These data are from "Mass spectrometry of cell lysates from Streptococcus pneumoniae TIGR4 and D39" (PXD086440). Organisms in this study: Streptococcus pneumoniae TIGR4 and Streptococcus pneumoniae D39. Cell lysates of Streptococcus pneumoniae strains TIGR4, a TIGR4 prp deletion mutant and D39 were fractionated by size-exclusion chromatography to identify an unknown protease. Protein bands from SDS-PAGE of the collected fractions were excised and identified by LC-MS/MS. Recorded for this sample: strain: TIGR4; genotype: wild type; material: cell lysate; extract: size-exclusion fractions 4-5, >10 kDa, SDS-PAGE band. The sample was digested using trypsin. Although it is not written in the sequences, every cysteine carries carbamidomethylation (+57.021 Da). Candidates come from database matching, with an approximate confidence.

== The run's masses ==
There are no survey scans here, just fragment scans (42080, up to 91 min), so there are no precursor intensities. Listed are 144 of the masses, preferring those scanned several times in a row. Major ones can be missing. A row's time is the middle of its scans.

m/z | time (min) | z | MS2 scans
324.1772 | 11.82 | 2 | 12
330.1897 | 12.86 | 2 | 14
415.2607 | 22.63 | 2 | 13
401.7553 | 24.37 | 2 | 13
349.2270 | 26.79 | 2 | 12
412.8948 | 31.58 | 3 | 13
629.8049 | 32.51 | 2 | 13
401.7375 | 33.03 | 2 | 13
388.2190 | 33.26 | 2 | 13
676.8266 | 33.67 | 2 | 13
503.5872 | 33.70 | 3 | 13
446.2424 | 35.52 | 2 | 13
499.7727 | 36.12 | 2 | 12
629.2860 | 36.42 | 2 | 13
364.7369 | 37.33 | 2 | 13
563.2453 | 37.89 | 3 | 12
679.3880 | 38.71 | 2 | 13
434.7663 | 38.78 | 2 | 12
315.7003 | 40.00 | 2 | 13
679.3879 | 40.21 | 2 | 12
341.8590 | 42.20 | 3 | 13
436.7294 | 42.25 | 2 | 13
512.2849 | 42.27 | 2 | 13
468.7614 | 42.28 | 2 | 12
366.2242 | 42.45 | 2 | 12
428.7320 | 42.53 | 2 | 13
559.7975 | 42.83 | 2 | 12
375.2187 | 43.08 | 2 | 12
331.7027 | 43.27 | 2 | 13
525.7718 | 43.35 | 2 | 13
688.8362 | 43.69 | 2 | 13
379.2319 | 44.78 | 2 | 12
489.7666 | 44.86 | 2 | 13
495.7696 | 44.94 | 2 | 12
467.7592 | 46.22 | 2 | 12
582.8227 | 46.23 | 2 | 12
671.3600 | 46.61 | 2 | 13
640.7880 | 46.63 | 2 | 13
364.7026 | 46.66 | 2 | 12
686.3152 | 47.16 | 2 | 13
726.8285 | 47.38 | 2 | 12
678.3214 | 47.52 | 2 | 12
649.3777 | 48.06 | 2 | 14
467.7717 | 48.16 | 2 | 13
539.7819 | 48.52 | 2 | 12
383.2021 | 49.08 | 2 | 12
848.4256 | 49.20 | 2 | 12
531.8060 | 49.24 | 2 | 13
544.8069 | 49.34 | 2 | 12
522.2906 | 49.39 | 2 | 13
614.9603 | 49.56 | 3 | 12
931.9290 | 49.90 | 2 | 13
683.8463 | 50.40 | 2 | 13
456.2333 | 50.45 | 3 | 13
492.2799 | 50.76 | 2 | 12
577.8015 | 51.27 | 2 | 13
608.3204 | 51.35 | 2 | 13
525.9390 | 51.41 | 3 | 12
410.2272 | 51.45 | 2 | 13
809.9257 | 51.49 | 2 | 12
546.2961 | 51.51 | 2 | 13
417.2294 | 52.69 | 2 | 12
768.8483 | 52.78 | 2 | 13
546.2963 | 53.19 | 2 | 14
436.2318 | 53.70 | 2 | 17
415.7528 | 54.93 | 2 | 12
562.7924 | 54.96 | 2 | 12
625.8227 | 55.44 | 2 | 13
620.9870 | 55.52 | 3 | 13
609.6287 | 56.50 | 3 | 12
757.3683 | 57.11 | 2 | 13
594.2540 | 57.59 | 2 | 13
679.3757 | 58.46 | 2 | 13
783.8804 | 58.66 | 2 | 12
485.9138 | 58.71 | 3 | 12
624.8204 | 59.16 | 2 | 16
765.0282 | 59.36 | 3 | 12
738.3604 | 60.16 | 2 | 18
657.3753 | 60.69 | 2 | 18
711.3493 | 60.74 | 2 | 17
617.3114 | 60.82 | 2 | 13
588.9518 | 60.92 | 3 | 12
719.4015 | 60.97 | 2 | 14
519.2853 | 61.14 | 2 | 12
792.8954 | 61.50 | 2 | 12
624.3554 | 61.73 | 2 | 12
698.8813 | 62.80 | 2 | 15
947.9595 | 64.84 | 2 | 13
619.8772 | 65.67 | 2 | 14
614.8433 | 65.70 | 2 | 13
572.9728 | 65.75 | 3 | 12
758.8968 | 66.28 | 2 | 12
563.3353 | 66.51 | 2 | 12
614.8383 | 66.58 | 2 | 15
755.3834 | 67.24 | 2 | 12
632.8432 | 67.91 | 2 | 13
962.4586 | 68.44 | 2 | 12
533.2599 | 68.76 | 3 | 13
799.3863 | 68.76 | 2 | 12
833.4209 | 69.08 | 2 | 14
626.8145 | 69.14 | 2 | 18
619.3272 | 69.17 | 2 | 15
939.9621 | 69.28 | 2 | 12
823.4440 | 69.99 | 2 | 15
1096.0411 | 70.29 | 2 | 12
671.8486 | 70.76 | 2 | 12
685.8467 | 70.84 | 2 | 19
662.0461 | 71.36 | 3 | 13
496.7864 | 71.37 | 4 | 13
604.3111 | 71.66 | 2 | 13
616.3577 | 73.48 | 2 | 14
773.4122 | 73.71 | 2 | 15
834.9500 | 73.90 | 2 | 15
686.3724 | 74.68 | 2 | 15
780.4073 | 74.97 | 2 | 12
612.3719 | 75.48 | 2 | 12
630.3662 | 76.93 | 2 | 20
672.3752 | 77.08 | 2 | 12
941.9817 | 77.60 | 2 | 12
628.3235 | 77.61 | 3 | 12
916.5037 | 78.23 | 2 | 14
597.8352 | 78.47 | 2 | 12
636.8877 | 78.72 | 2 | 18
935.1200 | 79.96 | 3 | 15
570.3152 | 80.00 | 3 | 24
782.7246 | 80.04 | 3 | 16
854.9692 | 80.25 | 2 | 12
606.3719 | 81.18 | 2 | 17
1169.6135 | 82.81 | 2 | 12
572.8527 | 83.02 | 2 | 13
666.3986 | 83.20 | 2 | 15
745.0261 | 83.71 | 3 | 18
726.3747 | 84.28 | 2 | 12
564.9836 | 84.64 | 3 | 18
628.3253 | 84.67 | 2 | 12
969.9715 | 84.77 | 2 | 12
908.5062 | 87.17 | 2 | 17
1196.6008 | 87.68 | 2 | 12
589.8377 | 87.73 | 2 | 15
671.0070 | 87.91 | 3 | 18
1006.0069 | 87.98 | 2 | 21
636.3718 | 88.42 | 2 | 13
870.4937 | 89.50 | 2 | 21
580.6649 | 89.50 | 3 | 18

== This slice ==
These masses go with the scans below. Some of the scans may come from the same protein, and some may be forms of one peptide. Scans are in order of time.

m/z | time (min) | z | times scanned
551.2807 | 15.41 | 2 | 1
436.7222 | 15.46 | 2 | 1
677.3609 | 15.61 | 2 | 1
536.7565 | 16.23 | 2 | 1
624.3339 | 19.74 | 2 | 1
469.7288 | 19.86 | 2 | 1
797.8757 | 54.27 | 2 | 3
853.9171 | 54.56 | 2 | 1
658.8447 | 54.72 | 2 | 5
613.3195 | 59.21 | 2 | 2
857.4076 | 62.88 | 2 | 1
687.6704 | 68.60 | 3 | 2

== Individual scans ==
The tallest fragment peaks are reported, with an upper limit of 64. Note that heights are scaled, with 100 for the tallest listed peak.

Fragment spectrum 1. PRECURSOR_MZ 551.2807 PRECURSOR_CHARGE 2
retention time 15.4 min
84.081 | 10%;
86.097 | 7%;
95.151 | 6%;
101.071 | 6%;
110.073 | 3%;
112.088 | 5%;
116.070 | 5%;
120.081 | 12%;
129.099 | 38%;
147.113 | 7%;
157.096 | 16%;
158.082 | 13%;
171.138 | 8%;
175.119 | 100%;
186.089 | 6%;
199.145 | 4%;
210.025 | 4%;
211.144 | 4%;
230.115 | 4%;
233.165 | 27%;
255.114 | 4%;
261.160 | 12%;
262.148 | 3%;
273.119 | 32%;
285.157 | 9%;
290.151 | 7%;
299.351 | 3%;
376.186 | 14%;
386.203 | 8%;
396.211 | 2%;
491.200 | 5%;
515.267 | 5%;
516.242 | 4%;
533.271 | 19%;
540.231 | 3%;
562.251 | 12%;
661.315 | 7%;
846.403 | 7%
Best candidate: GVVGQVADNDK (confidence 0.99)
Protein: Penicillin-binding protein 2a (pbp2a, A0A0H2ZMF9)
Fragment assignments:
84.081 | 10% = imm. K-17;
86.097 | 7% = ?;
95.151 | 6% = ?;
101.071 | 6% = imm. Q;
110.073 | 3% = ?;
112.088 | 5% = ?;
116.070 | 5% = ?;
120.081 | 12% = ?;
129.099 | 38% = ?;
147.113 | 7% = y1;
157.096 | 16% = b2;
158.082 | 13% = ?;
171.138 | 8% = ?;
175.119 | 100% = ?;
186.089 | 6% = ?;
199.145 | 4% = ?;
210.025 | 4% = ?;
211.144 | 4% = ?;
230.115 | 4% = ?;
233.165 | 27% = ?;
255.114 | 4% = ?;
261.160 | 12% = ?;
262.148 | 3% = ?;
273.119 | 32% = y5-17(2+);
285.157 | 9% = int VGQ;
290.151 | 7% = ?;
299.351 | 3% = ?;
376.186 | 14% = y3;
386.203 | 8% = ?;
396.211 | 2% = ?;
491.200 | 5% = ?;
515.267 | 5% = ?;
516.242 | 4% = ?;
533.271 | 19% = ?;
540.231 | 3% = ?;
562.251 | 12% = y5;
661.315 | 7% = y6;
846.403 | 7% = y8

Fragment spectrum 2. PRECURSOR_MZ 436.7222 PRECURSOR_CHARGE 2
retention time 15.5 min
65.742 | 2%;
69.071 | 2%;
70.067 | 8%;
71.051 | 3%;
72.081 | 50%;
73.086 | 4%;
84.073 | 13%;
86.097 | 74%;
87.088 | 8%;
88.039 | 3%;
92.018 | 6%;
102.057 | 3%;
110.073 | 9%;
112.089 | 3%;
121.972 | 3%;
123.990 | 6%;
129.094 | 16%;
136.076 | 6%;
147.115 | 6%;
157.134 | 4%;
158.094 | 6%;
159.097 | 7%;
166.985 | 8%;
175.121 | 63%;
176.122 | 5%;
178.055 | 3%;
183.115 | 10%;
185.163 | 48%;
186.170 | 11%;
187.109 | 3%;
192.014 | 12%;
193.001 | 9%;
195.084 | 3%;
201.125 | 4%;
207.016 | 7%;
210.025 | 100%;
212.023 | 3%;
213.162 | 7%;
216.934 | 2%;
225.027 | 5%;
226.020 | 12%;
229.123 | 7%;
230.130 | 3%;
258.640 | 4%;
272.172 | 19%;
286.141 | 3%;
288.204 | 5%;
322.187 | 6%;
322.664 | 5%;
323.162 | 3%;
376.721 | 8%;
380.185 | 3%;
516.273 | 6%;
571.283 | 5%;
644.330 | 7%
Best candidate: LDGAGHFR (confidence 0.98)
Protein: Maltodextrin transport system permease protein MalD (malD, P0A4N3)
Fragment assignments:
65.742 | 2% = ?;
69.071 | 2% = ?;
70.067 | 8% = ?;
71.051 | 3% = ?;
72.081 | 50% = ?;
73.086 | 4% = ?;
84.073 | 13% = ?;
86.097 | 74% = imm. L/I;
87.088 | 8% = ?;
88.039 | 3% = imm. D;
92.018 | 6% = ?;
102.057 | 3% = ?;
110.073 | 9% = imm. H;
112.089 | 3% = imm. R-17;
121.972 | 3% = ?;
123.990 | 6% = ?;
129.094 | 16% = ?;
136.076 | 6% = ?;
147.115 | 6% = ?;
157.134 | 4% = ?;
158.094 | 6% = y1-17;
159.097 | 7% = ?;
166.985 | 8% = ?;
175.121 | 63% = y1;
176.122 | 5% = ?;
178.055 | 3% = ?;
183.115 | 10% = ?;
185.163 | 48% = ?;
186.170 | 11% = ?;
187.109 | 3% = ?;
192.014 | 12% = ?;
193.001 | 9% = ?;
195.084 | 3% = ?;
201.125 | 4% = a2;
207.016 | 7% = ?;
210.025 | 100% = ?;
212.023 | 3% = ?;
213.162 | 7% = ?;
216.934 | 2% = ?;
225.027 | 5% = ?;
226.020 | 12% = ?;
229.123 | 7% = b2;
230.130 | 3% = ?;
258.640 | 4% = y4(2+);
272.172 | 19% = ?;
286.141 | 3% = b3;
288.204 | 5% = ?;
322.187 | 6% = y2;
322.664 | 5% = y6(2+);
323.162 | 3% = ?;
376.721 | 8% = ?;
380.185 | 3% = y7(2+);
516.273 | 6% = y4;
571.283 | 5% = ?;
644.330 | 7% = y6

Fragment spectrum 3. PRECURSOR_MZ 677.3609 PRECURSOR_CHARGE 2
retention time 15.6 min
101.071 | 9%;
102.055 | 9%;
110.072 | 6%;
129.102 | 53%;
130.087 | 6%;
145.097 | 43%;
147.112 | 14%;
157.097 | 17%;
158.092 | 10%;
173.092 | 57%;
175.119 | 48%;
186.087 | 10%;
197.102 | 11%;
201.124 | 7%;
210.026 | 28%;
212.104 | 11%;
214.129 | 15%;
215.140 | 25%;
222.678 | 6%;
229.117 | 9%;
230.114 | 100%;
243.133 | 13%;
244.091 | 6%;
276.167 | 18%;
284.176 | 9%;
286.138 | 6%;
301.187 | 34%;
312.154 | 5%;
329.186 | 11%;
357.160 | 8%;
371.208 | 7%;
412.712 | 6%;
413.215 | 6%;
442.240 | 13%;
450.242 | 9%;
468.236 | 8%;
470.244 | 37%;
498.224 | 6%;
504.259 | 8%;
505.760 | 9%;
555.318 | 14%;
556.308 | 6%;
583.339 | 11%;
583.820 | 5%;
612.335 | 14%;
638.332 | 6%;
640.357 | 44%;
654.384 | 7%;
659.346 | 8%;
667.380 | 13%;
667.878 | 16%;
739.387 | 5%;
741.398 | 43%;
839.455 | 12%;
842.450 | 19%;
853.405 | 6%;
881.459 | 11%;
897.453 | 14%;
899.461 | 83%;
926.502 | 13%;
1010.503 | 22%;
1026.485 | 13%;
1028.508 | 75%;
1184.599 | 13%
Best candidate: IENASGQVIASHK (confidence 0.90)
Protein: Penicillin-binding protein 2a (pbp2a, A0A0H2ZMF9)
Fragment assignments:
101.071 | 9% = imm. Q;
102.055 | 9% = imm. E;
110.072 | 6% = imm. H;
129.102 | 53% = y1-18;
130.087 | 6% = y1-17;
145.097 | 43% = ?;
147.112 | 14% = y1;
157.097 | 17% = ?;
158.092 | 10% = ?;
173.092 | 57% = ?;
175.119 | 48% = ?;
186.087 | 10% = ?;
197.102 | 11% = ?;
201.124 | 7% = ?;
210.026 | 28% = ?;
212.104 | 11% = ?;
214.129 | 15% = ?;
215.140 | 25% = a2;
222.678 | 6% = ?;
229.117 | 9% = ?;
230.114 | 100% = ?;
243.133 | 13% = b2;
244.091 | 6% = ?;
276.167 | 18% = ?;
284.176 | 9% = y2;
286.138 | 6% = ?;
301.187 | 34% = ?;
312.154 | 5% = ?;
329.186 | 11% = a3;
357.160 | 8% = ?;
371.208 | 7% = y3;
412.712 | 6% = ?;
413.215 | 6% = ?;
442.240 | 13% = y4;
450.242 | 9% = ?;
468.236 | 8% = ?;
470.244 | 37% = ?;
498.224 | 6% = b5-17;
504.259 | 8% = ?;
505.760 | 9% = ?;
555.318 | 14% = y5;
556.308 | 6% = ?;
583.339 | 11% = ?;
583.820 | 5% = ?;
612.335 | 14% = ?;
638.332 | 6% = ?;
640.357 | 44% = ?;
654.384 | 7% = y6;
659.346 | 8% = ?;
667.380 | 13% = ?;
667.878 | 16% = ?;
739.387 | 5% = ?;
741.398 | 43% = ?;
839.455 | 12% = ?;
842.450 | 19% = ?;
853.405 | 6% = ?;
881.459 | 11% = ?;
897.453 | 14% = ?;
899.461 | 83% = ?;
926.502 | 13% = y9;
1010.503 | 22% = ?;
1026.485 | 13% = ?;
1028.508 | 75% = ?;
1184.599 | 13% = ?

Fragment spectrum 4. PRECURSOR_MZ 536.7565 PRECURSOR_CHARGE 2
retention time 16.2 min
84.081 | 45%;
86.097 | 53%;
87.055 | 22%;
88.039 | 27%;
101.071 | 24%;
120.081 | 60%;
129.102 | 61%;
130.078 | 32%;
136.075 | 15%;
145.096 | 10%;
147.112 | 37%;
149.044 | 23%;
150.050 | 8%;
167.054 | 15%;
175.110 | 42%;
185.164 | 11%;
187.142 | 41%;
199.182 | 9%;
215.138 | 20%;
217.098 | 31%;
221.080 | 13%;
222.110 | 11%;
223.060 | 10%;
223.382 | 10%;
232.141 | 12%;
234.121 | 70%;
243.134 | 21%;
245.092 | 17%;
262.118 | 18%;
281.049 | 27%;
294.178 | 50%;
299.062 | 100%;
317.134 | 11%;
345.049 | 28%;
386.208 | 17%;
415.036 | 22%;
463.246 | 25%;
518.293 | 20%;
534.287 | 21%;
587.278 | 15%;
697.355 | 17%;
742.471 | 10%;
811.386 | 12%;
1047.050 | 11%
Best candidate: NFNYATQSK (confidence 0.99)
Protein: Penicillin-binding protein 2a (pbp2a, A0A0H2ZMF9)
Fragment assignments:
84.081 | 45% = imm. K-17;
86.097 | 53% = ?;
87.055 | 22% = a1;
88.039 | 27% = ?;
101.071 | 24% = imm. Q;
120.081 | 60% = imm. F;
129.102 | 61% = y1-18;
130.078 | 32% = ?;
136.075 | 15% = imm. Y;
145.096 | 10% = ?;
147.112 | 37% = y1;
149.044 | 23% = ?;
150.050 | 8% = ?;
167.054 | 15% = ?;
175.110 | 42% = ?;
185.164 | 11% = ?;
187.142 | 41% = ?;
199.182 | 9% = ?;
215.138 | 20% = ?;
217.098 | 31% = ?;
221.080 | 13% = ?;
222.110 | 11% = ?;
223.060 | 10% = ?;
223.382 | 10% = ?;
232.141 | 12% = ?;
234.121 | 70% = a2;
243.134 | 21% = ?;
245.092 | 17% = b2-17;
262.118 | 18% = b2;
281.049 | 27% = ?;
294.178 | 50% = ?;
299.062 | 100% = ?;
317.134 | 11% = ?;
345.049 | 28% = ?;
386.208 | 17% = ?;
415.036 | 22% = ?;
463.246 | 25% = y4;
518.293 | 20% = ?;
534.287 | 21% = y5;
587.278 | 15% = ?;
697.355 | 17% = y6;
742.471 | 10% = ?;
811.386 | 12% = y7;
1047.050 | 11% = ?

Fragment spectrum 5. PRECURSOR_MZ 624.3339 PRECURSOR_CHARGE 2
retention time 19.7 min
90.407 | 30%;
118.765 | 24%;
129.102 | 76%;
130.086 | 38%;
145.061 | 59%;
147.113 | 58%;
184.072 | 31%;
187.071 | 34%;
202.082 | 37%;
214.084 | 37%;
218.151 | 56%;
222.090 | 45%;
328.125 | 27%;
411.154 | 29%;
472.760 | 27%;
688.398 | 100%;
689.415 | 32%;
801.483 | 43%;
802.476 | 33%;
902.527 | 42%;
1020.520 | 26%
Best candidate: SGGGSTITQQLAK (confidence 0.99)
Protein: Penicillin-binding protein 2a (pbp2a, A0A0H2ZMF9)
Fragment assignments:
90.407 | 30% = ?;
118.765 | 24% = ?;
129.102 | 76% = y1-18;
130.086 | 38% = y1-17;
145.061 | 59% = b2;
147.113 | 58% = y1;
184.072 | 31% = b3-18;
187.071 | 34% = ?;
202.082 | 37% = b3;
214.084 | 37% = ?;
218.151 | 56% = y2;
222.090 | 45% = ?;
328.125 | 27% = b5-18;
411.154 | 29% = ?;
472.760 | 27% = ?;
688.398 | 100% = y6;
689.415 | 32% = ?;
801.483 | 43% = y7;
802.476 | 33% = ?;
902.527 | 42% = y8;
1020.520 | 26% = ?

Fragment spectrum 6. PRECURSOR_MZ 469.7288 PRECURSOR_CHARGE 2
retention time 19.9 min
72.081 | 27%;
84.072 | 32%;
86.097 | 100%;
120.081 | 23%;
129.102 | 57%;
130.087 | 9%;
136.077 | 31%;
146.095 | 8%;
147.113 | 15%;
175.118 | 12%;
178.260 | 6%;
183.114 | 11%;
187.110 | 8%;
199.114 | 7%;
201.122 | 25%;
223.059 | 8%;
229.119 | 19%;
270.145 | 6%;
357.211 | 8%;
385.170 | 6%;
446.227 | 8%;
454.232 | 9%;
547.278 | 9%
Best candidate: no confident match

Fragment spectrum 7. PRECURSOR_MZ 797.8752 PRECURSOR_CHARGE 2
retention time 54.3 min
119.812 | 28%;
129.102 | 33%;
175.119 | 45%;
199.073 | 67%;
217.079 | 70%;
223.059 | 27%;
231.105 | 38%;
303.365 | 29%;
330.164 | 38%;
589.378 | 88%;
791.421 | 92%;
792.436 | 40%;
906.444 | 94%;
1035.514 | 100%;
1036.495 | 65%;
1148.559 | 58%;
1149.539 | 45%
Best candidate: ETSELEDSDSTILR (confidence 0.90)
Protein: Penicillin-binding protein 2a (pbp2a, A0A0H2ZMF9)
Fragment assignments:
119.812 | 28% = ?;
129.102 | 33% = ?;
175.119 | 45% = y1;
199.073 | 67% = ?;
217.079 | 70% = ?;
223.059 | 27% = ?;
231.105 | 38% = ?;
303.365 | 29% = ?;
330.164 | 38% = int SEL;
589.378 | 88% = y5;
791.421 | 92% = y7;
792.436 | 40% = ?;
906.444 | 94% = y8;
1035.514 | 100% = y9;
1036.495 | 65% = ?;
1148.559 | 58% = y10;
1149.539 | 45% = ?

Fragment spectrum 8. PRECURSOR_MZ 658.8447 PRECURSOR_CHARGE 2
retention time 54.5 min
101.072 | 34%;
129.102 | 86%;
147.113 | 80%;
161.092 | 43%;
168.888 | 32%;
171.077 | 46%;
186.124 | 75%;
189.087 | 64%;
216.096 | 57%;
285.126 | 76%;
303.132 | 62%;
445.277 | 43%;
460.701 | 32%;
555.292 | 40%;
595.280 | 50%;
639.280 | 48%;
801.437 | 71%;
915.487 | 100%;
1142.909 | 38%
Best candidate: STNVNDLQNALK (confidence 0.99)
Protein: Penicillin-binding protein 2a (pbp2a, A0A0H2ZMF9)
Fragment assignments:
101.072 | 34% = imm. Q;
129.102 | 86% = y1-18;
147.113 | 80% = y1;
161.092 | 43% = a2;
168.888 | 32% = ?;
171.077 | 46% = b2-18;
186.124 | 75% = ?;
189.087 | 64% = b2;
216.096 | 57% = int TN;
285.126 | 76% = ?;
303.132 | 62% = b3;
445.277 | 43% = y4;
460.701 | 32% = ?;
555.292 | 40% = ?;
595.280 | 50% = ?;
639.280 | 48% = ?;
801.437 | 71% = y7;
915.487 | 100% = y8;
1142.909 | 38% = ?

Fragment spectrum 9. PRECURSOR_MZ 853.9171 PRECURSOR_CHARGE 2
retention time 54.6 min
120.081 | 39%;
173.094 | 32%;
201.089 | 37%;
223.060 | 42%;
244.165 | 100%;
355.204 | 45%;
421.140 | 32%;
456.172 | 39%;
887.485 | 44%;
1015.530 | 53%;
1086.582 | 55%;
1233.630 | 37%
Best candidate: AEDGTFAQSGSVALEPK (confidence 0.90)
Protein: Penicillin-binding protein 2a (pbp2a, A0A0H2ZMF9)
Fragment assignments:
120.081 | 39% = imm. F;
173.094 | 32% = a2;
201.089 | 37% = b2;
223.060 | 42% = ?;
244.165 | 100% = y2;
355.204 | 45% = y3-18;
421.140 | 32% = ?;
456.172 | 39% = b5-18;
887.485 | 44% = y9;
1015.530 | 53% = y10;
1086.582 | 55% = y11;
1233.630 | 37% = y12

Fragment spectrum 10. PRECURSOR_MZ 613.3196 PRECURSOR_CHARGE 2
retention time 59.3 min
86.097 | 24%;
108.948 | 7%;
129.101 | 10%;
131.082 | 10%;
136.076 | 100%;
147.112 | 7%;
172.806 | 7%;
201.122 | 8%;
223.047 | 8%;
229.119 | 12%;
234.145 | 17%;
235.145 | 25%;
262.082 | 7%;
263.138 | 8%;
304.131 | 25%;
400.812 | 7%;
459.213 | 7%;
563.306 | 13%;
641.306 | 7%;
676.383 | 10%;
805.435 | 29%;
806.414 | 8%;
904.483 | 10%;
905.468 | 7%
Best candidate: GTYVELTDISK (confidence 0.99)
Protein: Penicillin-binding protein 2a (pbp2a, A0A0H2ZMF9)
Fragment assignments:
86.097 | 24% = imm. L/I;
108.948 | 7% = ?;
129.101 | 10% = y1-18;
131.082 | 10% = a2;
136.076 | 100% = imm. Y;
147.112 | 7% = y1;
172.806 | 7% = ?;
201.122 | 8% = int IS;
223.047 | 8% = ?;
229.119 | 12% = int VE;
234.145 | 17% = y2;
235.145 | 25% = int YV-28;
262.082 | 7% = ?;
263.138 | 8% = int YV;
304.131 | 25% = b3-18;
400.812 | 7% = ?;
459.213 | 7% = ?;
563.306 | 13% = y5;
641.306 | 7% = ?;
676.383 | 10% = y6;
805.435 | 29% = y7;
806.414 | 8% = ?;
904.483 | 10% = y8;
905.468 | 7% = ?

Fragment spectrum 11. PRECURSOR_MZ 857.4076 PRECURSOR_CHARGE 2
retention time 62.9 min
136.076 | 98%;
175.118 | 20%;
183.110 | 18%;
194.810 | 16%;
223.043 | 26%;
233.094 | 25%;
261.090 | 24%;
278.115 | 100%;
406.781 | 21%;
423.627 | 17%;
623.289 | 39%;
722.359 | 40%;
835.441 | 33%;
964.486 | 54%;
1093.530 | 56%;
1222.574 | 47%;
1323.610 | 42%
Best candidate: YNLTEEEIVNNGYR (confidence 0.99)
Protein: Penicillin-binding protein 2a (pbp2a, A0A0H2ZMF9)
Fragment assignments:
136.076 | 98% = imm. Y;
175.118 | 20% = y1;
183.110 | 18% = ?;
194.810 | 16% = ?;
223.043 | 26% = ?;
233.094 | 25% = ?;
261.090 | 24% = b2-17;
278.115 | 100% = b2;
406.781 | 21% = ?;
423.627 | 17% = ?;
623.289 | 39% = y5;
722.359 | 40% = y6;
835.441 | 33% = y7;
964.486 | 54% = y8;
1093.530 | 56% = y9;
1222.574 | 47% = y10;
1323.610 | 42% = y11

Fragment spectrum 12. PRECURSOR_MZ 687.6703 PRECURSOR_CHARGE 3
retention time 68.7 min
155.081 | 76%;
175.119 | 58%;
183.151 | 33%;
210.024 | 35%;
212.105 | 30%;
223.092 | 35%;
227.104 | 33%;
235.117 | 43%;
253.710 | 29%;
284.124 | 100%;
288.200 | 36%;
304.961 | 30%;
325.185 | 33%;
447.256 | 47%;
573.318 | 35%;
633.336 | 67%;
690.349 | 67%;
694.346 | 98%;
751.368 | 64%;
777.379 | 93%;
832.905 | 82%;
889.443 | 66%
Best candidate: GPELYNPLNSVEDSTNRR (confidence 0.90)
Protein: Penicillin-binding protein 2a (pbp2a, A0A0H2ZMF9)
Fragment assignments:
155.081 | 76% = b2;
175.119 | 58% = y1;
183.151 | 33% = ?;
210.024 | 35% = ?;
212.105 | 30% = ?;
223.092 | 35% = ?;
227.104 | 33% = int PE;
235.117 | 43% = ?;
253.710 | 29% = ?;
284.124 | 100% = b3;
288.200 | 36% = ?;
304.961 | 30% = ?;
325.185 | 33% = int NPL;
447.256 | 47% = ?;
573.318 | 35% = ?;
633.336 | 67% = y5;
690.349 | 67% = ?;
694.346 | 98% = y12(2+);
751.368 | 64% = y13(2+);
777.379 | 93% = ?;
832.905 | 82% = y14(2+);
889.443 | 66% = y15(2+)

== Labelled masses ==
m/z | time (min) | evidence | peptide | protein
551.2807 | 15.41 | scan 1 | GVVGQVADNDK | pbp2a
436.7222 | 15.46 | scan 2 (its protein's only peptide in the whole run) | LDGAGHFR | malD (rests on one peptide)
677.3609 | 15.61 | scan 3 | IENASGQVIASHK | pbp2a
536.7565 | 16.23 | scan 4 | NFNYATQSK | pbp2a
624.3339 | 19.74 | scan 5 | SGGGSTITQQLAK | pbp2a
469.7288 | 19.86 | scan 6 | unlabelled | -
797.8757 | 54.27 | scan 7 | ETSELEDSDSTILR | pbp2a
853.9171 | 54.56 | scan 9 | AEDGTFAQSGSVALEPK | pbp2a
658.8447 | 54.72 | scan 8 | STNVNDLQNALK | pbp2a
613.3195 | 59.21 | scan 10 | GTYVELTDISK | pbp2a
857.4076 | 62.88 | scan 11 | YNLTEEEIVNNGYR | pbp2a
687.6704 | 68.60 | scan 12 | GPELYNPLNSVEDSTNRR | pbp2a

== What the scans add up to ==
- Scans 1, 3, 4, 5, 7, 8, 9, 10, 11 and 12: 10 peptides of Penicillin-binding protein 2a (pbp2a, A0A0H2ZMF9). These scans cover residues 17-30, 79-90, 111-121, 156-168, 246-263, 321-334, 360-376, 382-392, 397-405 and 537-549 of its 731 residues.